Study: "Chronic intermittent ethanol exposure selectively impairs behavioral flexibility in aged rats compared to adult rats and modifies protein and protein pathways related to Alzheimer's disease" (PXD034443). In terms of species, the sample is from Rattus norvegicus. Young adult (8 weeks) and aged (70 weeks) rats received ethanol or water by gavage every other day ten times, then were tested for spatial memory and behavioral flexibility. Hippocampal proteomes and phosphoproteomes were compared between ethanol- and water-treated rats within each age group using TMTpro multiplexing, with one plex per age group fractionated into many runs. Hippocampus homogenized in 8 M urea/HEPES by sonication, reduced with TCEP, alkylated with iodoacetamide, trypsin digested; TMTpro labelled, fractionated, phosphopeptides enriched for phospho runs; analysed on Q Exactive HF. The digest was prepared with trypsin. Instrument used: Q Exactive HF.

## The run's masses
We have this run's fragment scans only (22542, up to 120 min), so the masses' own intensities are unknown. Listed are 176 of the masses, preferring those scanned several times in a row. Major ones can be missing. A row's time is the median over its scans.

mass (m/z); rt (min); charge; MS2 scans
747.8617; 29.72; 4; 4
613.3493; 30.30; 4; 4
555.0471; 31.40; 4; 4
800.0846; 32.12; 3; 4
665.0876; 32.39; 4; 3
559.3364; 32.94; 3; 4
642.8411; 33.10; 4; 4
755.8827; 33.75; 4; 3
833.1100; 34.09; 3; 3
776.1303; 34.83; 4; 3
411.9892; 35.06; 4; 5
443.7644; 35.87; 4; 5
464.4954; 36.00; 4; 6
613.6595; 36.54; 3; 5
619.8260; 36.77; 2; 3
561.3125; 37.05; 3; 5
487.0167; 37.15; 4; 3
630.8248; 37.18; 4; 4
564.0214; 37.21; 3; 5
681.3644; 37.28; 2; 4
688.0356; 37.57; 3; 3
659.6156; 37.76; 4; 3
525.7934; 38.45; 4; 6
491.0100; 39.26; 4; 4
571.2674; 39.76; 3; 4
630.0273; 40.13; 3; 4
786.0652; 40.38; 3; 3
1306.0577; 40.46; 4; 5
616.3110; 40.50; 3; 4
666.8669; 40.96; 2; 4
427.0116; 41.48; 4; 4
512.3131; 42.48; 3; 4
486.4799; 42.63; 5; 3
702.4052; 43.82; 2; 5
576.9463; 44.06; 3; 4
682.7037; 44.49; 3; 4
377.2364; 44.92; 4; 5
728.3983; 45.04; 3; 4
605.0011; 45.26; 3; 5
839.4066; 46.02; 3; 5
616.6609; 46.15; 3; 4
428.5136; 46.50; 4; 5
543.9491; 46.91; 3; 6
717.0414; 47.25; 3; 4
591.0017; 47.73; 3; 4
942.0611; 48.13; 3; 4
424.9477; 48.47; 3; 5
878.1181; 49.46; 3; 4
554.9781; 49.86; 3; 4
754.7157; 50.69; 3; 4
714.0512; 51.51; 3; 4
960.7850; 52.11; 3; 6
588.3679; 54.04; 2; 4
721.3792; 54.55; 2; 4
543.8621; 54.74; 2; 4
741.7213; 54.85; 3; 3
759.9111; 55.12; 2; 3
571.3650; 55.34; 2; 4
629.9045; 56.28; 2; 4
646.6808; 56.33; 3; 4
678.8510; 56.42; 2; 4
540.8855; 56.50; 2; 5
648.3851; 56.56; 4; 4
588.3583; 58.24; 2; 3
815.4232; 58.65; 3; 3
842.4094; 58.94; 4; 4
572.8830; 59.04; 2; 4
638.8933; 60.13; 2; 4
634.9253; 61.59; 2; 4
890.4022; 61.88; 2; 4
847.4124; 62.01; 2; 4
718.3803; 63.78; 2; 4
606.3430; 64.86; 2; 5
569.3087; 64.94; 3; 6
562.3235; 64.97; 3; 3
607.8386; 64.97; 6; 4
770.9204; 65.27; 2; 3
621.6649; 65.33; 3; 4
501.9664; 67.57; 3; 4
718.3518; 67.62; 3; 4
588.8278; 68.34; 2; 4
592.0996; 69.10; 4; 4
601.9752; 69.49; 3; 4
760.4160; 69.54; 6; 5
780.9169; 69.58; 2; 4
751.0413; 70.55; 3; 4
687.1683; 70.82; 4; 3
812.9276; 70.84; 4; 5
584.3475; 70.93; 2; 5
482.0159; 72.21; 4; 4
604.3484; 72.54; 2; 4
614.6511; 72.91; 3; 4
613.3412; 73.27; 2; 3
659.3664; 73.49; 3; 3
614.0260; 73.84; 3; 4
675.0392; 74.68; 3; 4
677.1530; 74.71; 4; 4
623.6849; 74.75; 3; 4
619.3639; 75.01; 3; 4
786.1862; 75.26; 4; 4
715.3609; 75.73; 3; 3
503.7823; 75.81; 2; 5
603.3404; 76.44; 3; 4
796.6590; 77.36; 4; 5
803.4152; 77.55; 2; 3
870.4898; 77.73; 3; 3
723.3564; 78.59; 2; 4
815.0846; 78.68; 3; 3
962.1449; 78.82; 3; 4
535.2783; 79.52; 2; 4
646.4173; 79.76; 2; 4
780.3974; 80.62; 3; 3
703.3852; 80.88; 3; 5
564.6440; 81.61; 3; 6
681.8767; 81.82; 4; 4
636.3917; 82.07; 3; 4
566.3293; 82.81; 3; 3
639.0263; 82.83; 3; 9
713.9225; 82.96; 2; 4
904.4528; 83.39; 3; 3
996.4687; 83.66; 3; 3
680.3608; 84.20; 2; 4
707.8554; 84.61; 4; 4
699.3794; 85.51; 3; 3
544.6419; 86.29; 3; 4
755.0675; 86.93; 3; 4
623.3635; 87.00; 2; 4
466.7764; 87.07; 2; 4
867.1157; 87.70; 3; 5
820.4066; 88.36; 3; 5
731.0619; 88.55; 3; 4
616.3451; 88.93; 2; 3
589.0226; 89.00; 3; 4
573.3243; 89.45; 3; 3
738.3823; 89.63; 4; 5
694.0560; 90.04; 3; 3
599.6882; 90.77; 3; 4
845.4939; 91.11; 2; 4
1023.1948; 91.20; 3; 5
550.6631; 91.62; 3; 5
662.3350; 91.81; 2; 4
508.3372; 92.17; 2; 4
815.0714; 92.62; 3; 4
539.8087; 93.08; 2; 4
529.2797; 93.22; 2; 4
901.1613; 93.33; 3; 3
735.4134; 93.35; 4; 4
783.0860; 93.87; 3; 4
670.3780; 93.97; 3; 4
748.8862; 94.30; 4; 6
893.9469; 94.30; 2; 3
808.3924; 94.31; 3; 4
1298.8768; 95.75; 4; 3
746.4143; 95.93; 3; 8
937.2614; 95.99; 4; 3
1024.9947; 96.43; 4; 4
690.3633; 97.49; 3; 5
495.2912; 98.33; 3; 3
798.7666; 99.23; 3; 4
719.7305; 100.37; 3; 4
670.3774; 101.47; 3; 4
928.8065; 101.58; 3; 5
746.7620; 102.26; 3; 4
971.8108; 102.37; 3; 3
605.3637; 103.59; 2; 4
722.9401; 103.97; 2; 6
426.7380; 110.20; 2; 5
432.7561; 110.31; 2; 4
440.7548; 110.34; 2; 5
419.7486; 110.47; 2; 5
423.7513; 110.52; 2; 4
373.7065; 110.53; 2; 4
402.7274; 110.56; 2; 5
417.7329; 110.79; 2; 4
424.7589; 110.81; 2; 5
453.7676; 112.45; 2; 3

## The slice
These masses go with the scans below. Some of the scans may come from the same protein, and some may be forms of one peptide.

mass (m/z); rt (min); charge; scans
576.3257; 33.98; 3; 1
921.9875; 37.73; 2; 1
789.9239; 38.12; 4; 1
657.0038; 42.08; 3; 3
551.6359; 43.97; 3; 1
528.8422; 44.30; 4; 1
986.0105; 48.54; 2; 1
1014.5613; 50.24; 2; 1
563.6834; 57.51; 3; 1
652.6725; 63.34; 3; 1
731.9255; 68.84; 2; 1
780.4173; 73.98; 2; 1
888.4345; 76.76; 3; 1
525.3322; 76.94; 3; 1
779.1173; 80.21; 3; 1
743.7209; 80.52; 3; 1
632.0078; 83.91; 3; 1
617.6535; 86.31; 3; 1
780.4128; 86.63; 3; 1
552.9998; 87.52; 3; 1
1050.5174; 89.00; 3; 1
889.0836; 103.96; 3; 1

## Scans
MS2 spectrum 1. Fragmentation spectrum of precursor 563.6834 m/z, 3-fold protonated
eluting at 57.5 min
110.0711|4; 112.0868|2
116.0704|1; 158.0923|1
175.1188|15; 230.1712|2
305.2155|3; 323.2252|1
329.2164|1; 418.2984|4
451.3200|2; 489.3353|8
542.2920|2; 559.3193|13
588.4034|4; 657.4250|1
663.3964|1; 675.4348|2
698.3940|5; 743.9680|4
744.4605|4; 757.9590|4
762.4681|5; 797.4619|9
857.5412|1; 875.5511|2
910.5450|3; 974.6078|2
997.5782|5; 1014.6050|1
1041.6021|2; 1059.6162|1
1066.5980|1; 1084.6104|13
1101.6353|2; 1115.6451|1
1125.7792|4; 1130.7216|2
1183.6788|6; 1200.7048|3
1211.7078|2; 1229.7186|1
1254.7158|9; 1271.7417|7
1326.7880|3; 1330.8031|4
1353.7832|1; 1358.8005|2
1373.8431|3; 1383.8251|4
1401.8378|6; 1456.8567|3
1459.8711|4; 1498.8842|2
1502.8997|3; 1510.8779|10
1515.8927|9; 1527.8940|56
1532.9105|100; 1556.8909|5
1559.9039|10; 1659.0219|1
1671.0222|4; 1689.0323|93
Top candidate: [TMTpro]-LAVSSIVRPSSIR
ID confidence: near certain
Other candidates: -
From: Phosphatidate cytidylyltransferase, mitochondrial (Tamm41, D3ZKT0)
Peak annotations:
- y1, 175.1188
- y5, 559.3193
- y9, 1014.6050
- y10, 1101.6353
- y11, 1200.7048
- y12, 1271.7417
- b1, 418.2984
- b2, 489.3353
- b3, 588.4034
- b4, 675.4348
- b5, 762.4681
- b6, 875.5511
- b8, 1130.7216
- b11, 1401.8378
- b12++, 757.9590
- y1-NH3, 158.0923
- y5-NH3, 542.2920
- y6-NH3, 698.3940
- y7-NH3, 797.4619
- y8-NH3, 910.5450
- y9-NH3, 997.5782
- y10-NH3, 1084.6104
- y11-NH3, 1183.6788
- y12-NH3, 1254.7158
- b4-H2O, 657.4250
- b5-H2O, 744.4605
- b6-H2O, 857.5412
- b11-H2O, 1383.8251
- a11, 1373.8431
- p, 1689.0323
- Imm-R-NH3, 112.0868
- cleaved tag, 305.2155

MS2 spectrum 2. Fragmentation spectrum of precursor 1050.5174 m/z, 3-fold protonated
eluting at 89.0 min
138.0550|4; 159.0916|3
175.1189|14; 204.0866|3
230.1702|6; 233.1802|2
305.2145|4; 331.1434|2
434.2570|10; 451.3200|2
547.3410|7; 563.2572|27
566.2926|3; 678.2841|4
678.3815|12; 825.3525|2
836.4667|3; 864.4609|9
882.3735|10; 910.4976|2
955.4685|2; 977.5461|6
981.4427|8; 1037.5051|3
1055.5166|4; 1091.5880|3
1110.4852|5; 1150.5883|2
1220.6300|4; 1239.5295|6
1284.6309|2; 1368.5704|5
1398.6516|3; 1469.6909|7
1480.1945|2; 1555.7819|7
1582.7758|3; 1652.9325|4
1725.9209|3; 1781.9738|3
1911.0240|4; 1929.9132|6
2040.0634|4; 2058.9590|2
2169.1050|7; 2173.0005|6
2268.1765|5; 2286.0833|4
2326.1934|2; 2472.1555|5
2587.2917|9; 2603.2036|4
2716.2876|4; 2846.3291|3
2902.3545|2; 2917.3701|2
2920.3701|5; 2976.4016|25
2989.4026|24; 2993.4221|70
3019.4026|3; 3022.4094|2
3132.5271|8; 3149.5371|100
Top candidate: [TMTpro]-ELMWLNEK[TMTpro]EEEEVGFDWSDR
ID confidence: near certain
Other candidates: -
From: Plectin (Plec, P30427)
Peak annotations:
- y1, 175.1189
- y4, 563.2572
- y5, 678.2841
- y6, 825.3525
- y7, 882.3735
- y8, 981.4427
- y9, 1110.4852
- y10, 1239.5295
- y11, 1368.5704
- y13, 1929.9132
- y14, 2058.9590
- y15, 2173.0005
- y16, 2286.0833
- y17, 2472.1555
- y18, 2603.2036
- y19, 2716.2876
- b1, 434.2570
- b2, 547.3410
- b3, 678.3815
- b4, 864.4609
- b5, 977.5461
- b6, 1091.5880
- b7, 1220.6300
- b8, 1652.9325
- b9, 1781.9738
- b10, 1911.0240
- b11, 2040.0634
- b12, 2169.1050
- b13, 2268.1765
- b16, 2587.2917
- a4, 836.4667
- p, 3149.5371
- Imm-W, 159.0916
- cleaved tag, 305.2145

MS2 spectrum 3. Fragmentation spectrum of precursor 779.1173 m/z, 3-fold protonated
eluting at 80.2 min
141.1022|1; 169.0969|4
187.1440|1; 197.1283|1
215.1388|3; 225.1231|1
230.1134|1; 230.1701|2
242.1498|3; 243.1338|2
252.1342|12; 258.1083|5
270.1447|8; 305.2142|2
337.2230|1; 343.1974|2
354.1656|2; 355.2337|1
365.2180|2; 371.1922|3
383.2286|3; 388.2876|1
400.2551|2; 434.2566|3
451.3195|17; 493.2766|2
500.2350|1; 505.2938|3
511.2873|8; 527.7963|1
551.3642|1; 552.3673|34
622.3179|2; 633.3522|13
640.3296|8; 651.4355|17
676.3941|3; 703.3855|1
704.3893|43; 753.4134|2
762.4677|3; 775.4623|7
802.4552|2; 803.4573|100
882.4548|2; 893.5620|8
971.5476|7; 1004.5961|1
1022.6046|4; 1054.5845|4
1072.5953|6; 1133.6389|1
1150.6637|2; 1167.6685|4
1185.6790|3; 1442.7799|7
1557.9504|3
Top candidate: [TMTpro]-EAQAVPATLQELEVTK[TMTpro]
ID confidence: near certain
Other candidates: -
From: Plectin (Plec, P30427)
Peak annotations:
- y1, 451.3195
- y2, 552.3673
- y3, 651.4355
- y5, 893.5620
- y6, 1022.6046
- y7, 1150.6637
- b1, 434.2566
- b2, 505.2938
- b3, 633.3522
- b4, 704.3893
- b5, 803.4573
- b7, 971.5476
- b8, 1072.5953
- b9, 1185.6790
- b11, 1442.7799
- y4-H2O, 762.4677
- y6-H2O, 1004.5961
- y7-NH3, 1133.6389
- b8-H2O, 1054.5845
- b9-H2O, 1167.6685
- a4, 676.3941
- a5, 775.4623
- PA-CO internal, 141.1022
- PA internal, 169.0969
- TL-CO internal, 187.1440
- VP internal, 197.1283
- TL internal, 215.1388
- EL-H2O internal, 225.1231
- QE-CO internal, 230.1134
- LQ internal, 242.1498
- EL internal, 243.1338
- PAT-H2O internal, 252.1342
- QE internal, 258.1083
- PAT internal, 270.1447
- TLQ internal, 343.1974
- LQE internal, 371.1922
- PATL internal, 383.2286
- QELE internal, 500.2350
- PATLQ internal, 511.2873
- PATLQE internal, 640.3296
- cleaved tag, 305.2142

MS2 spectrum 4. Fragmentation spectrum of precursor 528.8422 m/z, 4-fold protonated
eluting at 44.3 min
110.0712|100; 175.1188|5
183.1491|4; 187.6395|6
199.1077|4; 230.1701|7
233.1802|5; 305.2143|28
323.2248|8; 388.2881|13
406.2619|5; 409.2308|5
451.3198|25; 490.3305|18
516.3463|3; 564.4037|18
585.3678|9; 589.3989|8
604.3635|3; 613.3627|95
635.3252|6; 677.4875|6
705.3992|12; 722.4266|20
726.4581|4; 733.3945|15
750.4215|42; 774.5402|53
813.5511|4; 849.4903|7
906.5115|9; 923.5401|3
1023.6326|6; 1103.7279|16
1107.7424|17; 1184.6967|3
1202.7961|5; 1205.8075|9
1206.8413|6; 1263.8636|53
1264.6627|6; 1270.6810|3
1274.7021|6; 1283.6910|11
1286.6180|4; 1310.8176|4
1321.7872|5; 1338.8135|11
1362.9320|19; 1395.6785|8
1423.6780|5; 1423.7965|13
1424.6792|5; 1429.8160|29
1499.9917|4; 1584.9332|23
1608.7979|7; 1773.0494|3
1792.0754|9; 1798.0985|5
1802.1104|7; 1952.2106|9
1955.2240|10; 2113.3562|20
Top candidate: [TMTpro]-PPNHVGK[TMTpro]PLLK[TMTpro]
ID confidence: near certain
Other candidates: -
From: Protein FAM98A (Fam98a, Q5FWT1)
Peak annotations:
- y1, 451.3198
- y2, 564.4037
- y3, 677.4875
- y4, 774.5402
- y5, 1206.8413
- y6, 1263.8636
- y7, 1362.9320
- y8, 1499.9917
- b3, 613.3627
- b4, 750.4215
- b5, 849.4903
- b6, 906.5115
- b7, 1338.8135
- b4-NH3, 733.3945
- b7-NH3, 1321.7872
- a3, 585.3678
- a4, 722.4266
- a7, 1310.8176
- GK[TMTpro] internal, 490.3305
- VGK[TMTpro] internal, 589.3989
- HVGK[TMTpro] internal, 726.4581
- Imm-H, 110.0712
- cleaved tag, 305.2143

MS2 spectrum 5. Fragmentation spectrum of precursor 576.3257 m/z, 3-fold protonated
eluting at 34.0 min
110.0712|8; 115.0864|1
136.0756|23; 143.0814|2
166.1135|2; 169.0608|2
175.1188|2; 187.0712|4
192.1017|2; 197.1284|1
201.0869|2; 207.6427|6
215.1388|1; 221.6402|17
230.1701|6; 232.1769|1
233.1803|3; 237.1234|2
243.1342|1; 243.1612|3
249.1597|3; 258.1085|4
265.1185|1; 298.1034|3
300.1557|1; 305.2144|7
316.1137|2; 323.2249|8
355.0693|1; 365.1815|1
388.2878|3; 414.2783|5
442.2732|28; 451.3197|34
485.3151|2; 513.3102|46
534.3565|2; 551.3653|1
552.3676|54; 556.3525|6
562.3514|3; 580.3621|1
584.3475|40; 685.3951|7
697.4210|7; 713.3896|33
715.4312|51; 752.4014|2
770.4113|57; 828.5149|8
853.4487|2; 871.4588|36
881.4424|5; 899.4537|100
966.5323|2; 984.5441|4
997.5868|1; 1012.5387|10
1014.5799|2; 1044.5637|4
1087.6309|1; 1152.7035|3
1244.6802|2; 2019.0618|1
Top candidate: [TMTpro]-HAAEGEIYTK[TMTpro]
ID confidence: near certain
Other candidates: -
From: Exocyst complex component 6 (Exoc6, O54923)
Peak annotations:
- y1, 451.3197
- y2, 552.3676
- y3, 715.4312
- y4, 828.5149
- y6, 1014.5799
- b1, 442.2732
- b1++, 221.6402
- b2, 513.3102
- b3, 584.3475
- b4, 713.3896
- b5, 770.4113
- b6, 899.4537
- b7, 1012.5387
- y2-H2O, 534.3565
- y3-H2O, 697.4210
- b5-H2O, 752.4014
- b6-H2O, 881.4424
- a1, 414.2783
- a2, 485.3151
- a3, 556.3525
- a4, 685.3951
- a6, 871.4588
- a7, 984.5441
- AA-CO internal, 115.0864
- AA internal, 143.0814
- EG-H2O internal, 169.0608
- EG internal, 187.0712
- AE internal, 201.0869
- EI-CO internal, 215.1388
- YT-CO internal, 237.1234
- EI internal, 243.1342
- AEG internal, 258.1085
- YT internal, 265.1185
- EGE-H2O internal, 298.1034
- GEI internal, 300.1557
- EGE internal, 316.1137
- Imm-H, 110.0712
- Imm-Y, 136.0756
- cleaved tag, 305.2144

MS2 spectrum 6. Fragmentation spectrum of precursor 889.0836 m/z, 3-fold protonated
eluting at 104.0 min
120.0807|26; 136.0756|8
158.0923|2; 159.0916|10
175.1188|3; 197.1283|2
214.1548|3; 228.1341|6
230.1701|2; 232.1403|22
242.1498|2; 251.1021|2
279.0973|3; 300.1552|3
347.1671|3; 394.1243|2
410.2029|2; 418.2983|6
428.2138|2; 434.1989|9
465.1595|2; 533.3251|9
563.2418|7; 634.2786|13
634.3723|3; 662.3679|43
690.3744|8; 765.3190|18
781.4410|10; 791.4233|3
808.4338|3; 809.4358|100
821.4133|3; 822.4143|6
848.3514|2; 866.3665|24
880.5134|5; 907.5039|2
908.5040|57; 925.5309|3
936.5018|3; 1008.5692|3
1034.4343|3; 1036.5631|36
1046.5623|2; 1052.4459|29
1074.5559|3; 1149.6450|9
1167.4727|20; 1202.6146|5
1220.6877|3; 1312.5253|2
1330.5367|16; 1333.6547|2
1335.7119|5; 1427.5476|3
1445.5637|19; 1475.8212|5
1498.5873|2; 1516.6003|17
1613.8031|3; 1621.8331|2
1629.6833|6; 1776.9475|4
Top candidate: [TMTpro]-IDEFVQLADYDWTMAESDGR
ID confidence: near certain
Other candidates: -
From: Exocyst complex component 6 (Exoc6, O54923)
Peak annotations:
- y1, 175.1188
- y2, 232.1403
- y3, 347.1671
- y4, 434.1989
- y5, 563.2418
- y6, 634.2786
- y7, 765.3190
- y8, 866.3665
- y9, 1052.4459
- y10, 1167.4727
- y11, 1330.5367
- y12, 1445.5637
- y13, 1516.6003
- y14, 1629.6833
- b1, 418.2983
- b2, 533.3251
- b3, 662.3679
- b4, 809.4358
- b5, 908.5040
- b6, 1036.5631
- b7, 1149.6450
- b8, 1220.6877
- b9, 1335.7119
- b11, 1613.8031
- y1-NH3, 158.0923
- y8-H2O, 848.3514
- y9-H2O, 1034.4343
- y11-H2O, 1312.5253
- y12-H2O, 1427.5476
- y13-H2O, 1498.5873
- b4-H2O, 791.4233
- a3, 634.3723
- a4, 781.4410
- a5, 880.5134
- a6, 1008.5692
- QL-CO internal, 214.1548
- VQ internal, 228.1341
- QL internal, 242.1498
- DY-CO internal, 251.1021
- DY internal, 279.0973
- LAD internal, 300.1552
- DYD internal, 394.1243
- QLAD internal, 428.2138
- ADYD internal, 465.1595
- Imm-F, 120.0807
- Imm-Y, 136.0756
- Imm-W, 159.0916

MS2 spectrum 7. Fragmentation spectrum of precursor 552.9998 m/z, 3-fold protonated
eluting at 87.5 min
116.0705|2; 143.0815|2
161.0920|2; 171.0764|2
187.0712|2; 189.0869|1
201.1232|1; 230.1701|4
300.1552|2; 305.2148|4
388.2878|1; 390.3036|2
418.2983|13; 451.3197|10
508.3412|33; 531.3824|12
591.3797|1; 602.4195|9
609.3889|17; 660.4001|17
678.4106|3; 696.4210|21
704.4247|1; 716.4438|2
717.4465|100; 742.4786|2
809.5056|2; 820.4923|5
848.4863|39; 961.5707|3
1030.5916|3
Top candidate: [TMTpro]-LLADMLSTGK[TMTpro]
ID confidence: near certain
Other candidates: -
From: Carboxylesterase 1C (Ces1c, P10959)
Peak annotations:
- y1, 451.3197
- y2, 508.3412
- y3, 609.3889
- y4, 696.4210
- y5, 809.5056
- b1, 418.2983
- b2, 531.3824
- b3, 602.4195
- b4, 717.4465
- b5, 848.4863
- b6, 961.5707
- y3-H2O, 591.3797
- y4-H2O, 678.4106
- b7-H2O, 1030.5916
- a1, 390.3036
- a5, 820.4923
- ST-CO internal, 161.0920
- ST-H2O internal, 171.0764
- AD internal, 187.0712
- ST internal, 189.0869
- LS internal, 201.1232
- LAD internal, 300.1552
- cleaved tag, 305.2148

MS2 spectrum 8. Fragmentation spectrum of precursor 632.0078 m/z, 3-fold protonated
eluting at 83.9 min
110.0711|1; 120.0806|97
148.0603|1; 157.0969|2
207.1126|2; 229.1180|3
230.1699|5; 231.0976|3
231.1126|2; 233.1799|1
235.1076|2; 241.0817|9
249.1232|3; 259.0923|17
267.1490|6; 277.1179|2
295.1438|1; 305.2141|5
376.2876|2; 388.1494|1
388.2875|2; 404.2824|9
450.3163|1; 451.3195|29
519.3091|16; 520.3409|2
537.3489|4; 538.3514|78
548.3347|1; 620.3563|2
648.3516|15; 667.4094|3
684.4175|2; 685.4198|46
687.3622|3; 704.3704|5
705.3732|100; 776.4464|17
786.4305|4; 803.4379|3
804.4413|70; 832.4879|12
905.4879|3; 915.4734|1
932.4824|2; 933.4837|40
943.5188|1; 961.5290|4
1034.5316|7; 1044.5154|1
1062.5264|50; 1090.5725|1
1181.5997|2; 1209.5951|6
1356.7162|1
Top candidate: [TMTpro]-VDEGVEEFFSK[TMTpro]
ID confidence: near certain
Other candidates: -
From: Capping protein regulator and myosin 1 linker 2 (Carmil2, A0A8I6AF10)
Peak annotations:
- y1, 451.3195
- y2, 538.3514
- y3, 685.4198
- y4, 832.4879
- y5, 961.5290
- y6, 1090.5725
- b1, 404.2824
- b2, 519.3091
- b3, 648.3516
- b4, 705.3732
- b5, 804.4413
- b6, 933.4837
- b7, 1062.5264
- b8, 1209.5951
- y2-H2O, 520.3409
- y3-H2O, 667.4094
- y5-H2O, 943.5188
- b4-H2O, 687.3622
- b5-H2O, 786.4305
- b6-H2O, 915.4734
- b7-H2O, 1044.5154
- a1, 376.2876
- a3, 620.3563
- a5, 776.4464
- a6, 905.4879
- a7, 1034.5316
- a8, 1181.5997
- GV internal, 157.0969
- FS-CO internal, 207.1126
- VE internal, 229.1180
- EE-CO internal, 231.0976
- FS internal, 235.1076
- EE-H2O internal, 241.0817
- EF-CO internal, 249.1232
- EE internal, 259.0923
- FF-CO internal, 267.1490
- EF internal, 277.1179
- FF internal, 295.1438
- Imm-F, 120.0806
- cleaved tag, 305.2141

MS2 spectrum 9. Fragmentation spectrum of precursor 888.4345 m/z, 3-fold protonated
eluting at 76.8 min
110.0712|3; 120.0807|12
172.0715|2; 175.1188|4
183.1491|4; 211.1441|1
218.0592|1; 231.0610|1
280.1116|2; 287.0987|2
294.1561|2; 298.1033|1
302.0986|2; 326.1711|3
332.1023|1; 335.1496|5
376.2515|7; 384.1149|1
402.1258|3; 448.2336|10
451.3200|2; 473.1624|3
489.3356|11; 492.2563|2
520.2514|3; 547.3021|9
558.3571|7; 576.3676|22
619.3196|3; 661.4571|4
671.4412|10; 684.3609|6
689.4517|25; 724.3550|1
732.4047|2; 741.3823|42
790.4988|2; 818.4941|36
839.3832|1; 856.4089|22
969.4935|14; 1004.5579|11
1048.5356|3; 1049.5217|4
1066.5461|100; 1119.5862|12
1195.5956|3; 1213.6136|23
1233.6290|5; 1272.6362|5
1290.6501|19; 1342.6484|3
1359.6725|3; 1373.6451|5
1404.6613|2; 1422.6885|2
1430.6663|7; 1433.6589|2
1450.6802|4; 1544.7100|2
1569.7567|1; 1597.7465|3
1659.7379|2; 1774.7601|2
Top candidate: [TMTpro]-ALSIEADDNGC[Carbamidomethyl]FPLDGHVLC[Carbamidomethyl]R
ID confidence: near certain
Other candidates: -
From: Zyxin (Zyx, D4A7U1)
Peak annotations:
- y1, 175.1188
- y2, 335.1496
- y3, 448.2336
- y4, 547.3021
- y5, 684.3609
- y6, 741.3823
- y7, 856.4089
- y8, 969.4935
- y9, 1066.5461
- y10, 1213.6136
- y11, 1373.6451
- y12, 1430.6663
- y13, 1544.7100
- y14, 1659.7379
- y15, 1774.7601
- b1, 376.2515
- b2, 489.3356
- b3, 576.3676
- b4, 689.4517
- b5, 818.4941
- b7, 1004.5579
- b8, 1119.5862
- b9, 1233.6290
- b10, 1290.6501
- b11, 1450.6802
- b12, 1597.7465
- y6-NH3, 724.3550
- y7-NH3, 839.3832
- y9-H2O, 1048.5356
- y9-NH3, 1049.5217
- y10-H2O, 1195.5956
- b3-H2O, 558.3571
- b4-H2O, 671.4412
- b10-H2O, 1272.6362
- b11-NH3, 1433.6589
- a4, 661.4571
- a5, 790.4988
- a11, 1422.6885
- a12, 1569.7567
- NG internal, 172.0715
- PL-CO internal, 183.1491
- PL internal, 211.1441
- GC[Carbamidomethyl] internal, 218.0592
- DD internal, 231.0610
- DNG internal, 287.0987
- GHV internal, 294.1561
- ADD internal, 302.0986
- PLD internal, 326.1711
- NGC[Carbamidomethyl] internal, 332.1023
- DDNG internal, 402.1258
- PLDGH internal, 520.2514
- PLDGHV internal, 619.3196
- Imm-H, 110.0712
- Imm-F, 120.0807

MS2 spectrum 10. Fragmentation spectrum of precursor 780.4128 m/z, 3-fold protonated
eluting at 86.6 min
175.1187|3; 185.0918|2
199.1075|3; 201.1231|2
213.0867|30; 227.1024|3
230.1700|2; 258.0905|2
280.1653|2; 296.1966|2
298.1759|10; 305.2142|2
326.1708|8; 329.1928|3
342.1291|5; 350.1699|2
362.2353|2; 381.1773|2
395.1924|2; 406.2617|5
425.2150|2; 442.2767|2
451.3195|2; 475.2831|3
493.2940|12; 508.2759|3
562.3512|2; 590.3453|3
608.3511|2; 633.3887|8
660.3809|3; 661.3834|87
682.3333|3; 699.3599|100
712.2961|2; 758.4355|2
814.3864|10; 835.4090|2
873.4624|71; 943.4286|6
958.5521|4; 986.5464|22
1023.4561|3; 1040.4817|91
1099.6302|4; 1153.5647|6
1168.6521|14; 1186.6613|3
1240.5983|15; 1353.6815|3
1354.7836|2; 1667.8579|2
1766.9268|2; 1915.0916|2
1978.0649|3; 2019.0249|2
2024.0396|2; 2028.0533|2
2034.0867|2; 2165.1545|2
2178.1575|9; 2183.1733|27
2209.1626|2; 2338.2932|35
Top candidate: [TMTpro]-TSPAPDILSLPEDPC[Carbamidomethyl]LGPR
ID confidence: near certain
Other candidates: -
From: Capping protein regulator and myosin 1 linker 2 (Carmil2, A0A8I6AF10)
Peak annotations:
- y1, 175.1187
- y3, 329.1928
- y4, 442.2767
- y6, 699.3599
- y7, 814.3864
- y8, 943.4286
- y9, 1040.4817
- y10, 1153.5647
- y11, 1240.5983
- y12, 1353.6815
- b1, 406.2617
- b2, 493.2940
- b3, 590.3453
- b4, 661.3834
- b5, 758.4355
- b6, 873.4624
- b7, 986.5464
- b8, 1099.6302
- b9, 1186.6613
- y6-NH3, 682.3333
- y9-NH3, 1023.4561
- b2-H2O, 475.2831
- b9-H2O, 1168.6521
- a3, 562.3512
- a4, 633.3887
- a7, 958.5521
- SP internal, 185.0918
- PE-CO internal, 199.1075
- LS internal, 201.1231
- PD internal, 213.0867
- PE internal, 227.1024
- PC[Carbamidomethyl] internal, 258.0905
- SLP-H2O internal, 280.1653
- SLP internal, 298.1759
- PDI internal, 326.1708
- PED internal, 342.1291
- PAPD internal, 381.1773
- PEDPC[Carbamidomethyl]L internal, 712.2961
- cleaved tag, 305.2142

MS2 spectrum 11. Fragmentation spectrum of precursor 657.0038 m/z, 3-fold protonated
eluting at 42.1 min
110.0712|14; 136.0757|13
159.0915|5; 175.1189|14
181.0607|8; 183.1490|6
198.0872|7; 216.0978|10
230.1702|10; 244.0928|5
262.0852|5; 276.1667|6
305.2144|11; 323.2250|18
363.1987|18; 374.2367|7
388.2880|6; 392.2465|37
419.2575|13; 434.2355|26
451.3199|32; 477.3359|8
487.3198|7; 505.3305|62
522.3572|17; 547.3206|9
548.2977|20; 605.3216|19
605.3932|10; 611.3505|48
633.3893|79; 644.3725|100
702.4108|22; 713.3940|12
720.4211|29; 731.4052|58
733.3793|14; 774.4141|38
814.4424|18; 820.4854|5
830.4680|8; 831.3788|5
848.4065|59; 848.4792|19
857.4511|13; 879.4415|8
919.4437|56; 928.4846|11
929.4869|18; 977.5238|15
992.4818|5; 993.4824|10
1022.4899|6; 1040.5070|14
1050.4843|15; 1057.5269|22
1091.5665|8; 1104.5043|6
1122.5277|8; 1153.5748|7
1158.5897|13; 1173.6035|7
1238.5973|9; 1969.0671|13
Top candidate: [TMTpro]-SLQSQENM[Oxidation]SPLASTR
ID confidence: near certain
Other candidates: -
From: Endonuclease domain containing 1 (Endod1, D3ZIP8)
Peak annotations:
- y1, 175.1189
- y2, 276.1667
- y3, 363.1987
- y4, 434.2355
- y5, 547.3206
- y6, 644.3725
- y7, 731.4052
- y9, 992.4818
- b1, 392.2465
- b2, 505.3305
- b3, 633.3893
- b4, 720.4211
- b5, 848.4792
- b6, 977.5238
- b7, 1091.5665
- b8, 1238.5973
- y7-H2O, 713.3940
- y8-CH4SO, 814.4424
- y9-CH4SO, 928.4846
- y10-CH4SO, 1057.5269
- y10-NH3, 1104.5043
- b2-H2O, 487.3198
- b4-H2O, 702.4108
- b5-H2O, 830.4680
- a2, 477.3359
- a3, 605.3932
- a5, 820.4854
- QS-H2O internal, 198.0872
- QS internal, 216.0978
- EN internal, 244.0928
- NM[Oxidation] internal, 262.0852
- cleaved tag, 305.2144

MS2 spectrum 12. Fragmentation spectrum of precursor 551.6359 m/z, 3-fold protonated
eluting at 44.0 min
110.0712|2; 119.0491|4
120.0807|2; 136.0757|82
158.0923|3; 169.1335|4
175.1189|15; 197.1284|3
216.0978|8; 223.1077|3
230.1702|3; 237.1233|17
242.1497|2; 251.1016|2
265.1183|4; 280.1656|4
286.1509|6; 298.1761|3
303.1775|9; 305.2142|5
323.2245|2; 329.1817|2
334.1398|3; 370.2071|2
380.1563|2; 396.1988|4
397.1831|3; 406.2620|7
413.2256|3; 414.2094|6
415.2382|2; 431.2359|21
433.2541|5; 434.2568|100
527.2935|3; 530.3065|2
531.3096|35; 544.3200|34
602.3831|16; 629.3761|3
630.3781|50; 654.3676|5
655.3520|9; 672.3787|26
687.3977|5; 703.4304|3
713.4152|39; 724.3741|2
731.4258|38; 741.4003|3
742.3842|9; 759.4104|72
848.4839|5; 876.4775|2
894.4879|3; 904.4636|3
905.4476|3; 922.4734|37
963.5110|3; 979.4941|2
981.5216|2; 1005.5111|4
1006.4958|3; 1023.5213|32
Top candidate: [TMTpro]-EPVTYSQLQQR
ID confidence: near certain
Other candidates: -
From: Plectin (Plec, P30427)
Peak annotations:
- y1, 175.1189
- y2, 303.1775
- y3, 431.2359
- y4, 544.3200
- y5, 672.3787
- y6, 759.4104
- y7, 922.4734
- y8, 1023.5213
- b1, 434.2568
- b2, 531.3096
- b3, 630.3781
- b4, 731.4258
- b5, 894.4879
- b6, 981.5216
- y1-NH3, 158.0923
- y2-NH3, 286.1509
- y3-H2O, 413.2256
- y3-NH3, 414.2094
- y4-NH3, 527.2935
- y5-NH3, 655.3520
- y6-H2O, 741.4003
- y6-NH3, 742.3842
- y7-H2O, 904.4636
- y7-NH3, 905.4476
- y8-H2O, 1005.5111
- y8-NH3, 1006.4958
- b4-H2O, 713.4152
- b5-H2O, 876.4775
- b6-H2O, 963.5110
- a1, 406.2620
- a3, 602.3831
- a4, 703.4304
- PV-CO internal, 169.1335
- PV internal, 197.1284
- SQ internal, 216.0978
- YS-CO internal, 223.1077
- TY-CO internal, 237.1233
- QL internal, 242.1497
- YS internal, 251.1016
- TY internal, 265.1183
- PVT-H2O internal, 280.1656
- PVT internal, 298.1761
- SQL internal, 329.1817
- QLQ internal, 370.2071
- Imm-Y, 136.0757
- cleaved tag, 305.2142

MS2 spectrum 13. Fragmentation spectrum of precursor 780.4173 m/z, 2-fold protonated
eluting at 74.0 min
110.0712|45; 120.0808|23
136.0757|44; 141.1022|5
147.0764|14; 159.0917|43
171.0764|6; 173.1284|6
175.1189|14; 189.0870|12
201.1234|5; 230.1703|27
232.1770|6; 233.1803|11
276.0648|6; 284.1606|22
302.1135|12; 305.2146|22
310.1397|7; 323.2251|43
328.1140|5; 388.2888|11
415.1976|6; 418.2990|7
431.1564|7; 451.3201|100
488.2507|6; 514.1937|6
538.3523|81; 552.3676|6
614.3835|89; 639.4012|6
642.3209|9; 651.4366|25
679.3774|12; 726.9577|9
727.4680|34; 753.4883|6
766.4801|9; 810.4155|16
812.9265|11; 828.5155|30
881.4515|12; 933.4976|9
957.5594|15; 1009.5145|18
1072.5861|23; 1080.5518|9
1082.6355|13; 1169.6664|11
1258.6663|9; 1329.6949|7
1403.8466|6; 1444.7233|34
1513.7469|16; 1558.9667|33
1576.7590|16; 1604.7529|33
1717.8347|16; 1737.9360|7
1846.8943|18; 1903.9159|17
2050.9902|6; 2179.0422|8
Top candidate: TSIWDETLYK[TMTpro]
ID confidence: near certain
Other candidates: -
From: Ras-related GTP-binding protein B (RragB, Q63487) (or a close relative)
Peak annotations:
- y1, 451.3201
- y2, 614.3835
- y3, 727.4680
- y4, 828.5155
- y5, 957.5594
- y6, 1072.5861
- y7, 1258.6663
- b2, 189.0870
- b4, 488.2507
- b2-H2O, 171.0764
- b3-H2O, 284.1606
- IWD internal, 415.1976
- WDE internal, 431.1564
- Imm-Y, 136.0757
- Imm-W, 159.0917
- cleaved tag, 305.2146

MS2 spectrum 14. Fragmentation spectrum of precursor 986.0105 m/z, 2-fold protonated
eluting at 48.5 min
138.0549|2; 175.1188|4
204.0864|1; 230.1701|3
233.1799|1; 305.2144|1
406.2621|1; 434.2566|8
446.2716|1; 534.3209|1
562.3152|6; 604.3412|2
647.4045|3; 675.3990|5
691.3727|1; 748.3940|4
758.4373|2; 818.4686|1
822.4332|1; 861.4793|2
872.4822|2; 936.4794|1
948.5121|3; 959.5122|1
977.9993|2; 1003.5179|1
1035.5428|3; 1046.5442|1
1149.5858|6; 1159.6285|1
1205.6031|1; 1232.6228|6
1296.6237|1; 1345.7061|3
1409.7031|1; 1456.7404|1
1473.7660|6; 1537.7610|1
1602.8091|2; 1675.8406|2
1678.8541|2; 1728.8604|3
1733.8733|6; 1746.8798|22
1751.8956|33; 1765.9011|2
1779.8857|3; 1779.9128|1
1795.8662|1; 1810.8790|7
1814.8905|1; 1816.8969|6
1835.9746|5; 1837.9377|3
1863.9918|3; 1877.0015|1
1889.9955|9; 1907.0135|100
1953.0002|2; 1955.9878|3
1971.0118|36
Top candidate: [TMTpro]-EQLM[Oxidation]NSSLGSGTASLR
ID confidence: near certain
Other candidates: -
From: Disks large homolog 4 (Dlg4, P31016)
Peak annotations:
- y1, 175.1188
- y4, 446.2716
- y6, 604.3412
- y7, 691.3727
- y8, 748.3940
- y9, 861.4793
- y10, 948.5121
- y11, 1035.5428
- y12, 1149.5858
- y13, 1296.6237
- y14, 1409.7031
- y15, 1537.7610
- b1, 434.2566
- b2, 562.3152
- b3, 675.3990
- b4, 822.4332
- b5, 936.4794
- y13-CH4SO, 1232.6228
- y14-CH4SO, 1345.7061
- y15-CH4SO, 1473.7660
- b4-CH4SO, 758.4373
- b5-CH4SO, 872.4822
- b6-CH4SO, 959.5122
- b7-CH4SO, 1046.5442
- b8-CH4SO, 1159.6285
- b15-NH3, 1779.8857
- a1, 406.2621
- a2, 534.3209
- a3, 647.4045
- p, 1971.0118
- cleaved tag, 305.2144

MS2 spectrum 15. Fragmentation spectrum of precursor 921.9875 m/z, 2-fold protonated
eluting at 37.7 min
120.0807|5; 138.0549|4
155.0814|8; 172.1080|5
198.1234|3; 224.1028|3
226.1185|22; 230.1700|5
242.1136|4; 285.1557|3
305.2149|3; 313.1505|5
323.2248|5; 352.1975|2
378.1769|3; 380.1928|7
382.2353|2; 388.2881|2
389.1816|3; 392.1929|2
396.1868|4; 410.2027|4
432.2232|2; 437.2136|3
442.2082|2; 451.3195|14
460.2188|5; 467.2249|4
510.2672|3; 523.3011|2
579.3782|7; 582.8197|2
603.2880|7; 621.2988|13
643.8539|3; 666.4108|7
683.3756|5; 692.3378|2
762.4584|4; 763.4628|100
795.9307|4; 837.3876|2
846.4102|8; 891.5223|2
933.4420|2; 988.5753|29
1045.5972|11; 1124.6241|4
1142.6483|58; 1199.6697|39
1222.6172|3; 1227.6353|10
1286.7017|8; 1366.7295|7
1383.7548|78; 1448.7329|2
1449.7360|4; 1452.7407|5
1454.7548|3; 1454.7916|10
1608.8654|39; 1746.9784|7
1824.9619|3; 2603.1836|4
Top candidate: FSPGAPSGPGPQPSQK[TMTpro]
ID confidence: near certain
Other candidates: -
From: Zyxin (Zyx, D4A7U1)
Peak annotations:
- y1, 451.3195
- y2, 579.3782
- y3, 666.4108
- y4, 763.4628
- y5, 891.5223
- y6, 988.5753
- y7, 1045.5972
- y8, 1142.6483
- y9, 1199.6697
- y10, 1286.7017
- y10++, 643.8539
- y11, 1383.7548
- y12, 1454.7916
- y14, 1608.8654
- b4, 389.1816
- b5, 460.2188
- y11-NH3, 1366.7295
- y11-H2O++, 683.3756
- y14-H2O++, 795.9307
- b5-H2O, 442.2082
- b10-H2O, 837.3876
- a5, 432.2232
- PG internal, 155.0814
- PQ-CO internal, 198.1234
- SPG-H2O internal, 224.1028
- PQ internal, 226.1185
- SPG internal, 242.1136
- QPS internal, 313.1505
- PGPQ internal, 380.1928
- PSGPG internal, 396.1868
- PQPS internal, 410.2027
- PGAPSG internal, 467.2249
- Imm-F, 120.0807
- cleaved tag, 305.2149

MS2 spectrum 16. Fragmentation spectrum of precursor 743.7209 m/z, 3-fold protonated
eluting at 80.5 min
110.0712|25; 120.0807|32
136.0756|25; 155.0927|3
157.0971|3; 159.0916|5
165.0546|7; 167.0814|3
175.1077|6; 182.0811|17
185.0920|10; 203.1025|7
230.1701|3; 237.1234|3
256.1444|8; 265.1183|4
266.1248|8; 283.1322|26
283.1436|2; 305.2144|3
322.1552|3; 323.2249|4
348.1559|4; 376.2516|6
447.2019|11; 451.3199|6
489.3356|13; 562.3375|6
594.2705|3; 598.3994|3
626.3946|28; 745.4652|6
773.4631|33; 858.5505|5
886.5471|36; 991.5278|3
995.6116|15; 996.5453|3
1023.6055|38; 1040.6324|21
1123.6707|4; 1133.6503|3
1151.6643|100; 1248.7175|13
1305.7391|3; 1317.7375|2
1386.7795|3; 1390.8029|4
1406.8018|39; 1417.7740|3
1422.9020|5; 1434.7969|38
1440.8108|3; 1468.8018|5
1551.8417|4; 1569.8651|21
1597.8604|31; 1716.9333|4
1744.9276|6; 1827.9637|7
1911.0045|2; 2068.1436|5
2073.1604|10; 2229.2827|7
Top candidate: [TMTpro]-AIHFIHQPWYFTTTY
ID confidence: near certain
Other candidates: -
From: Retinaldehyde-binding protein 1 (Rlbp1, A6JC48)
Peak annotations:
- y1, 182.0811
- y2, 283.1322
- b1, 376.2516
- b2, 489.3356
- b3, 626.3946
- b4, 773.4631
- b5, 886.5471
- b6, 1023.6055
- b7, 1151.6643
- b8, 1248.7175
- b9, 1434.7969
- b10, 1597.8604
- b11, 1744.9276
- y2-H2O, 265.1183
- b7-H2O, 1133.6503
- b9-NH3, 1417.7740
- b12-H2O, 1827.9637
- a3, 598.3994
- a4, 745.4652
- a5, 858.5505
- a6, 995.6116
- a7, 1123.6707
- a9, 1406.8018
- a10, 1569.8651
- a11, 1716.9333
- TT-CO internal, 175.1077
- TT-H2O internal, 185.0920
- TT internal, 203.1025
- HQ internal, 266.1248
- PWY internal, 447.2019
- PWYF internal, 594.2705
- Imm-H, 110.0712
- Imm-F, 120.0807
- Imm-Y, 136.0756
- Imm-W, 159.0916
- cleaved tag, 305.2144

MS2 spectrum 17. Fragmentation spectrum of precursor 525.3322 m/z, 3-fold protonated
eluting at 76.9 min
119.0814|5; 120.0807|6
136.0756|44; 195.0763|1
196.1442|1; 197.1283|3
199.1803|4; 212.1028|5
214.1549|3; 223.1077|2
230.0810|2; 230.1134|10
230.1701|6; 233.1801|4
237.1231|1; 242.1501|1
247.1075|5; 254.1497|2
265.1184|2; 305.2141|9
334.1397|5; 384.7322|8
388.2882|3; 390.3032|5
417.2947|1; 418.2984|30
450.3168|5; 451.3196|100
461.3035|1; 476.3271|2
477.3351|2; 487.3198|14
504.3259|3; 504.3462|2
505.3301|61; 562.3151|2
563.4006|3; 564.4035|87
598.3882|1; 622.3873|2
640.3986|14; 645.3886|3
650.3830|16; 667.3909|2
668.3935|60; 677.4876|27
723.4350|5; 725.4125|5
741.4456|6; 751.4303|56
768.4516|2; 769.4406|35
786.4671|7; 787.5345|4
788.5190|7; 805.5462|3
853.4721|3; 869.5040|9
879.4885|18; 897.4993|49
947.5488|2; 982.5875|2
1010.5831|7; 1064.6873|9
Top candidate: [TMTpro]-LSYTQLLK[TMTpro]
ID confidence: near certain
Other candidates: -
From: Plectin (Plec, P30427)
Peak annotations:
- y1, 451.3196
- y2, 564.4035
- y3, 677.4876
- y4, 805.5462
- b1, 418.2984
- b2, 505.3301
- b3, 668.3935
- b4, 769.4406
- b5, 897.4993
- b6, 1010.5831
- y4-H2O, 787.5345
- y4-NH3, 788.5190
- b2-H2O, 487.3198
- b3-H2O, 650.3830
- b4-H2O, 751.4303
- b5-H2O, 879.4885
- a1, 390.3032
- a2, 477.3351
- a3, 640.3986
- a4, 741.4456
- a5, 869.5040
- a6, 982.5875
- TQ-H2O internal, 212.1028
- QL-CO internal, 214.1549
- TQ internal, 230.1134
- YT-CO internal, 237.1231
- QL internal, 242.1501
- YT-H2O internal, 247.1075
- YT internal, 265.1184
- Imm-Y, 136.0756
- cleaved tag, 305.2141

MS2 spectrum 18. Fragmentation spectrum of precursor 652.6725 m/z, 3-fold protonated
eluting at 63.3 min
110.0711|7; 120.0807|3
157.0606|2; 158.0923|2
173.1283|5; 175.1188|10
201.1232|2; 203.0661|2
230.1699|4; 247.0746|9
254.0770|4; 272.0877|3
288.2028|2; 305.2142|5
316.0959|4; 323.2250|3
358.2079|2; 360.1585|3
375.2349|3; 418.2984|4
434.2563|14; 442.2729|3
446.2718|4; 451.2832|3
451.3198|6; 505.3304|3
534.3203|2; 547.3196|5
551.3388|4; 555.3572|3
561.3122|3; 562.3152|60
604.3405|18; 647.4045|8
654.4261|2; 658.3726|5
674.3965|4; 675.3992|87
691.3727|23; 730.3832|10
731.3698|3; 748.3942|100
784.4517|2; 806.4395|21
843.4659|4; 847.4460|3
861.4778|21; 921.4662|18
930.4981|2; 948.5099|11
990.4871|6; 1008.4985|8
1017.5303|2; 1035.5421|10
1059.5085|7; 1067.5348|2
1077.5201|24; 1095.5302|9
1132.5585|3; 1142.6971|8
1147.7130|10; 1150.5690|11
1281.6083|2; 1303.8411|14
Against scan 14, the neutral mass is about 15.01 Da lighter. Recurring here: scan 14's y1, y4, y6, y7, y8, y9, y10 and y11. Shifted by that mass: scan 14's b5 to 921.4662, y13 to 1281.6083.
Top candidate: [TMTpro]-EQLMN[Deamidated]SSLGSGTASLR
ID confidence: near certain
Other candidates: -
From: Disks large homolog 4 (Dlg4, P31016)
Peak annotations:
- y1, 175.1188
- y2, 288.2028
- y3, 375.2349
- y4, 446.2718
- y5, 547.3196
- y6, 604.3405
- y7, 691.3727
- y8, 748.3942
- y9, 861.4778
- y10, 948.5099
- y11, 1035.5421
- y12, 1150.5690
- y13, 1281.6083
- b1, 434.2563
- b2, 562.3152
- b3, 675.3992
- b4, 806.4395
- b5, 921.4662
- b6, 1008.4985
- b7, 1095.5302
- y1-NH3, 158.0923
- y3-NH3, 358.2079
- y8-H2O, 730.3832
- y8-NH3, 731.3698
- y9-H2O, 843.4659
- y10-H2O, 930.4981
- y11-H2O, 1017.5303
- y12-H2O, 1132.5585
- b3-NH3, 658.3726
- b6-H2O, 990.4871
- b7-H2O, 1077.5201
- a2, 534.3203
- a3, 647.4045
- a7, 1067.5348
- SL-CO internal, 173.1283
- SL internal, 201.1232
- N[Deamidated]S internal, 203.0661
- MN[Deamidated] internal, 247.0746
- LMN[Deamidated] internal, 360.1585
- cleaved tag, 305.2142

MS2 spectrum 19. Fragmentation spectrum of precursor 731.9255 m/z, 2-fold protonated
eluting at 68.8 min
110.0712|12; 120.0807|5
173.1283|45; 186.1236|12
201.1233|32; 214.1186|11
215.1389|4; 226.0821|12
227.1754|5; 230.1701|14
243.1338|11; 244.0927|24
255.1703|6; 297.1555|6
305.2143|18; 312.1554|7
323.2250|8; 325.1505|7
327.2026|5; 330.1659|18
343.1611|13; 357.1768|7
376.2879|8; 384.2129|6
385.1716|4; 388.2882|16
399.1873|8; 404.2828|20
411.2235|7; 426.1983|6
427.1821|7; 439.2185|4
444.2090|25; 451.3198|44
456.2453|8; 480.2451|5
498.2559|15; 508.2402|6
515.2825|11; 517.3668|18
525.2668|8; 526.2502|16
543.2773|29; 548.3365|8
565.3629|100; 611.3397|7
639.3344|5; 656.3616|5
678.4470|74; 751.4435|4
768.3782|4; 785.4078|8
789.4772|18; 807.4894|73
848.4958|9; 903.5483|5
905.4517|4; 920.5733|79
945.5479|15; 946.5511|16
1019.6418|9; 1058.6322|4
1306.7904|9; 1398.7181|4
Top candidate: SLENVLEINK[TMTpro]
ID confidence: near certain
Other candidates: -
From: Disks large homolog 4 (Dlg4, P31016)
Peak annotations:
- y1, 451.3198
- y2, 565.3629
- y3, 678.4470
- y4, 807.4894
- y5, 920.5733
- y6, 1019.6418
- b2, 201.1233
- b3, 330.1659
- b4, 444.2090
- b5, 543.2773
- b6, 656.3616
- b7, 785.4078
- y2-NH3, 548.3365
- y4-H2O, 789.4772
- y5-NH3, 903.5483
- b3-H2O, 312.1554
- b4-H2O, 426.1983
- b4-NH3, 427.1821
- b5-H2O, 525.2668
- b5-NH3, 526.2502
- b6-NH3, 639.3344
- b7-NH3, 768.3782
- a2, 173.1283
- a5, 515.2825
- NV-CO internal, 186.1236
- NV internal, 214.1186
- LE-CO internal, 215.1389
- EN-H2O internal, 226.0821
- LE internal, 243.1338
- EN internal, 244.0927
- ENV-H2O internal, 325.1505
- NVL internal, 327.2026
- ENV internal, 343.1611
- LEN internal, 357.1768
- LENV internal, 456.2453
- cleaved tag, 305.2143

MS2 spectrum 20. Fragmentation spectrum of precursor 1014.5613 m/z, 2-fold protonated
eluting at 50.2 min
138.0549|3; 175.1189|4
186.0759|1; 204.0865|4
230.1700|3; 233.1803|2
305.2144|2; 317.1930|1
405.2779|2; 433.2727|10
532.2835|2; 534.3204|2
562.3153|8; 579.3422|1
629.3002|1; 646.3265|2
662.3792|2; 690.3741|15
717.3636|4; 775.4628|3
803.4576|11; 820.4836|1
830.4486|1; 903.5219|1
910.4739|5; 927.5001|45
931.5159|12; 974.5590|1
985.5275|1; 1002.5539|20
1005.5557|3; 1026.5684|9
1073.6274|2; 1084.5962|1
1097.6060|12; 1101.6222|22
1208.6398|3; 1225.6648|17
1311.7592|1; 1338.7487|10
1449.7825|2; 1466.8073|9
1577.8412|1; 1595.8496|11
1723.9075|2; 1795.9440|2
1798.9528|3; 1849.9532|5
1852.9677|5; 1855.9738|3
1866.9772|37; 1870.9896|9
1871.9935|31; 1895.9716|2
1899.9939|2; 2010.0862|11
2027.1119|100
Top candidate: [TMTpro]-QEQIQAVPIANSQAAR
ID confidence: near certain
Other candidates: -
From: Plectin (Plec, P30427)
Peak annotations:
- y1, 175.1189
- y3, 317.1930
- y5, 532.2835
- y6, 646.3265
- y7, 717.3636
- y8, 830.4486
- y9, 927.5001
- y10, 1026.5684
- y11, 1097.6060
- y12, 1225.6648
- y13, 1338.7487
- y14, 1466.8073
- y15, 1595.8496
- b1, 433.2727
- b2, 562.3153
- b3, 690.3741
- b4, 803.4576
- b5, 931.5159
- b6, 1002.5539
- b7, 1101.6222
- b9, 1311.7592
- y6-NH3, 629.3002
- y9-NH3, 910.4739
- y12-NH3, 1208.6398
- y14-NH3, 1449.7825
- y15-H2O, 1577.8412
- b6-NH3, 985.5275
- b7-NH3, 1084.5962
- a1, 405.2779
- a2, 534.3204
- a3, 662.3792
- a4, 775.4628
- a5, 903.5219
- a6, 974.5590
- a7, 1073.6274
- p-H2O++, 1005.5557
- cleaved tag, 305.2144

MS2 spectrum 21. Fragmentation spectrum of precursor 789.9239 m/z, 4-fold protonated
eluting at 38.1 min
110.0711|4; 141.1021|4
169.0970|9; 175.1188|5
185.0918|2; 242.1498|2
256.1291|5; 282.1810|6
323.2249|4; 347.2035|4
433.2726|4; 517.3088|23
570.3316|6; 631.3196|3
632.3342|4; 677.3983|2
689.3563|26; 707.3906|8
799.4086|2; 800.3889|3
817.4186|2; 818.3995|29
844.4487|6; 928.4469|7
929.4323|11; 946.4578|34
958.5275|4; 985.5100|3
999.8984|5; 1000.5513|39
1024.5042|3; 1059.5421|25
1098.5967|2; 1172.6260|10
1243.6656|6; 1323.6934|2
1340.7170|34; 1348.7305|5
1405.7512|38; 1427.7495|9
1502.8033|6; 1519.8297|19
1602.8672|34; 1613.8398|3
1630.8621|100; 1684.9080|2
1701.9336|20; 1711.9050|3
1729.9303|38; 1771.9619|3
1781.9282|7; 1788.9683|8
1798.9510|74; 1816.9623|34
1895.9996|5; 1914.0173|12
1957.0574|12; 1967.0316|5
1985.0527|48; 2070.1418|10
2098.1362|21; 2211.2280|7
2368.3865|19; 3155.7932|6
Top candidate: [TMTpro]-QHHHRPPPGGPQVSPALLQEGN[Deamidated]GLTAR
ID confidence: near certain
Other candidates: -
From: Capping protein regulator and myosin 1 linker 2 (Carmil2, A0A8I6AF10)
Peak annotations:
- y1, 175.1188
- y3, 347.2035
- y5, 517.3088
- y6, 632.3342
- y7, 689.3563
- y8, 818.3995
- y9, 946.4578
- y10, 1059.5421
- y11, 1172.6260
- y12, 1243.6656
- y13, 1340.7170
- y14, 1427.7495
- b1, 433.2726
- b2, 570.3316
- b3, 707.3906
- b4, 844.4487
- b5, 1000.5513
- b9, 1348.7305
- b10, 1405.7512
- b11, 1502.8033
- b12, 1630.8621
- b13, 1729.9303
- b14, 1816.9623
- b15, 1914.0173
- b16, 1985.0527
- b17, 2098.1362
- b18, 2211.2280
- y8-H2O, 800.3889
- y9-H2O, 928.4469
- y9-NH3, 929.4323
- y13-NH3, 1323.6934
- b12-NH3, 1613.8398
- b13-H2O, 1711.9050
- b14-H2O, 1798.9510
- b15-H2O, 1895.9996
- b16-H2O, 1967.0316
- a12, 1602.8672
- a13, 1701.9336
- a14, 1788.9683
- a16, 1957.0574
- a17, 2070.1418
- PA-CO internal, 141.1021
- PA internal, 169.0970
- SP internal, 185.0918
- LQ internal, 242.1498
- SPA internal, 256.1291
- PAL internal, 282.1810
- Imm-H, 110.0711

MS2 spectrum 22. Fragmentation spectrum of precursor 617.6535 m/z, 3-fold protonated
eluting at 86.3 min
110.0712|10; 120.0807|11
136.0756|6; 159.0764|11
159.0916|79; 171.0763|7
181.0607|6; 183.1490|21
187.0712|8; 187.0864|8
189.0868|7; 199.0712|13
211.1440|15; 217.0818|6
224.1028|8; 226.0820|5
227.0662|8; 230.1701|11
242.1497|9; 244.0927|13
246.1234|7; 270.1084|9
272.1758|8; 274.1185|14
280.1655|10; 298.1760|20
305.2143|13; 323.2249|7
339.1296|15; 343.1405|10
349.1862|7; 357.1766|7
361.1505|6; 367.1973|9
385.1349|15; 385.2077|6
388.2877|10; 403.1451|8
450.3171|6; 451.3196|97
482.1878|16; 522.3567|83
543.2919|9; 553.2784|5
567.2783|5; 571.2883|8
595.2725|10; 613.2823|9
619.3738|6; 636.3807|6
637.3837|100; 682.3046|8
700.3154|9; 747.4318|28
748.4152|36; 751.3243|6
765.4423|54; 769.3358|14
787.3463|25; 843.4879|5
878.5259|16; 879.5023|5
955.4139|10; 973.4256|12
Top candidate: ESADPLSSWLQDAK[TMTpro]
ID confidence: near certain
Other candidates: -
From: Plectin (Plec, P30427)
Peak annotations:
- y1, 451.3196
- y2, 522.3567
- y3, 637.3837
- y4, 765.4423
- y5, 878.5259
- b2, 217.0818
- b4, 403.1451
- b6, 613.2823
- b7, 700.3154
- b8, 787.3463
- b9, 973.4256
- y3-H2O, 619.3738
- y4-H2O, 747.4318
- y4-NH3, 748.4152
- b2-H2O, 199.0712
- b3-H2O, 270.1084
- b4-H2O, 385.1349
- b5-H2O, 482.1878
- b6-H2O, 595.2725
- b7-H2O, 682.3046
- b8-H2O, 769.3358
- b9-H2O, 955.4139
- a2, 189.0868
- SA internal, 159.0764
- PL-CO internal, 183.1490
- AD internal, 187.0712
- PL internal, 211.1440
- LQ internal, 242.1497
- QD internal, 244.0927
- SW-CO internal, 246.1234
- SW internal, 274.1185
- PLS-H2O internal, 280.1655
- PLS internal, 298.1760
- SSW-H2O internal, 343.1405
- LQD internal, 357.1766
- SSW internal, 361.1505
- PLSS internal, 385.2077
- PLSSW internal, 571.2883
- Imm-W, 159.0916
- cleaved tag, 305.2143

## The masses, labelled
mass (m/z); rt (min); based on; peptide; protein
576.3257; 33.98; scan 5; [TMTpro]-HAAEGEIYTK[TMTpro]; Exoc6
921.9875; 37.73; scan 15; FSPGAPSGPGPQPSQK[TMTpro]; Zyx
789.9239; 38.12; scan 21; [TMTpro]-QHHHRPPPGGPQVSPALLQEGN[Deamidated]GLTAR; Carmil2
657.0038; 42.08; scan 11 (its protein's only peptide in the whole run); [TMTpro]-SLQSQENM[Oxidation]SPLASTR; Endod1 (rests on one peptide)
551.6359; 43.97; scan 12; [TMTpro]-EPVTYSQLQQR; Plec
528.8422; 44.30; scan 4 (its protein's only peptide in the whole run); [TMTpro]-PPNHVGK[TMTpro]PLLK[TMTpro]; Fam98a (rests on one peptide)
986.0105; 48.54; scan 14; [TMTpro]-EQLM[Oxidation]NSSLGSGTASLR; Dlg4
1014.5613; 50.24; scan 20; [TMTpro]-QEQIQAVPIANSQAAR; Plec
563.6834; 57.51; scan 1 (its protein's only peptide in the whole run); [TMTpro]-LAVSSIVRPSSIR; Tamm41 (rests on one peptide)
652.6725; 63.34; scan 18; [TMTpro]-EQLMN[Deamidated]SSLGSGTASLR; Dlg4
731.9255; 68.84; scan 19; SLENVLEINK[TMTpro]; Dlg4
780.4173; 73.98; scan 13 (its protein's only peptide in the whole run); TSIWDETLYK[TMTpro]; RragB (or a close relative) (rests on one peptide)
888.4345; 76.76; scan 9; [TMTpro]-ALSIEADDNGC[Carbamidomethyl]FPLDGHVLC[Carbamidomethyl]R; Zyx
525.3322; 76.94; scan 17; [TMTpro]-LSYTQLLK[TMTpro]; Plec
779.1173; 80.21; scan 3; [TMTpro]-EAQAVPATLQELEVTK[TMTpro]; Plec
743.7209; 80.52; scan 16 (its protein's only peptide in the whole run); [TMTpro]-AIHFIHQPWYFTTTY; Rlbp1 (rests on one peptide)
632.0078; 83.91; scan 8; [TMTpro]-VDEGVEEFFSK[TMTpro]; Carmil2
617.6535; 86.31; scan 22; ESADPLSSWLQDAK[TMTpro]; Plec
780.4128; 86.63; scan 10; [TMTpro]-TSPAPDILSLPEDPC[Carbamidomethyl]LGPR; Carmil2
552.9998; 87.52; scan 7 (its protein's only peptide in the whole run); [TMTpro]-LLADMLSTGK[TMTpro]; Ces1c (rests on one peptide)
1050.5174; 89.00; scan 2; [TMTpro]-ELMWLNEK[TMTpro]EEEEVGFDWSDR; Plec
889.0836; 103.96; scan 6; [TMTpro]-IDEFVQLADYDWTMAESDGR; Exoc6

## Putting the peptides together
- Scans 2, 3, 12, 17, 20 and 22: 6 peptides of Plectin (Plec, P30427). These scans cover residues 768-787, 1254-1269, 1354-1367, 1370-1385, 3328-3338 and 3995-4002 of its 4687 residues.
- Scans 5 and 6: 2 peptides of Exocyst complex component 6 (Exoc6, O54923). These scans cover residues 595-604 and 609-628 of its 804 residues.
- Scans 8, 10 and 21: 3 peptides of Capping protein regulator and myosin 1 linker 2 (Carmil2, A0A8I6AF10). These scans cover residues 989-1026 and 1285-1303 of its 1395 residues.
- Scans 9 and 15: 2 peptides of Zyxin (Zyx, D4A7U1). These scans cover residues 374-389 and 638-658 of its 667 residues.
- Scans 14, 18 and 19: 2 peptides of Disks large homolog 4 (Dlg4, P31016). These scans cover residues 409-424 and 654-663 of its 724 residues.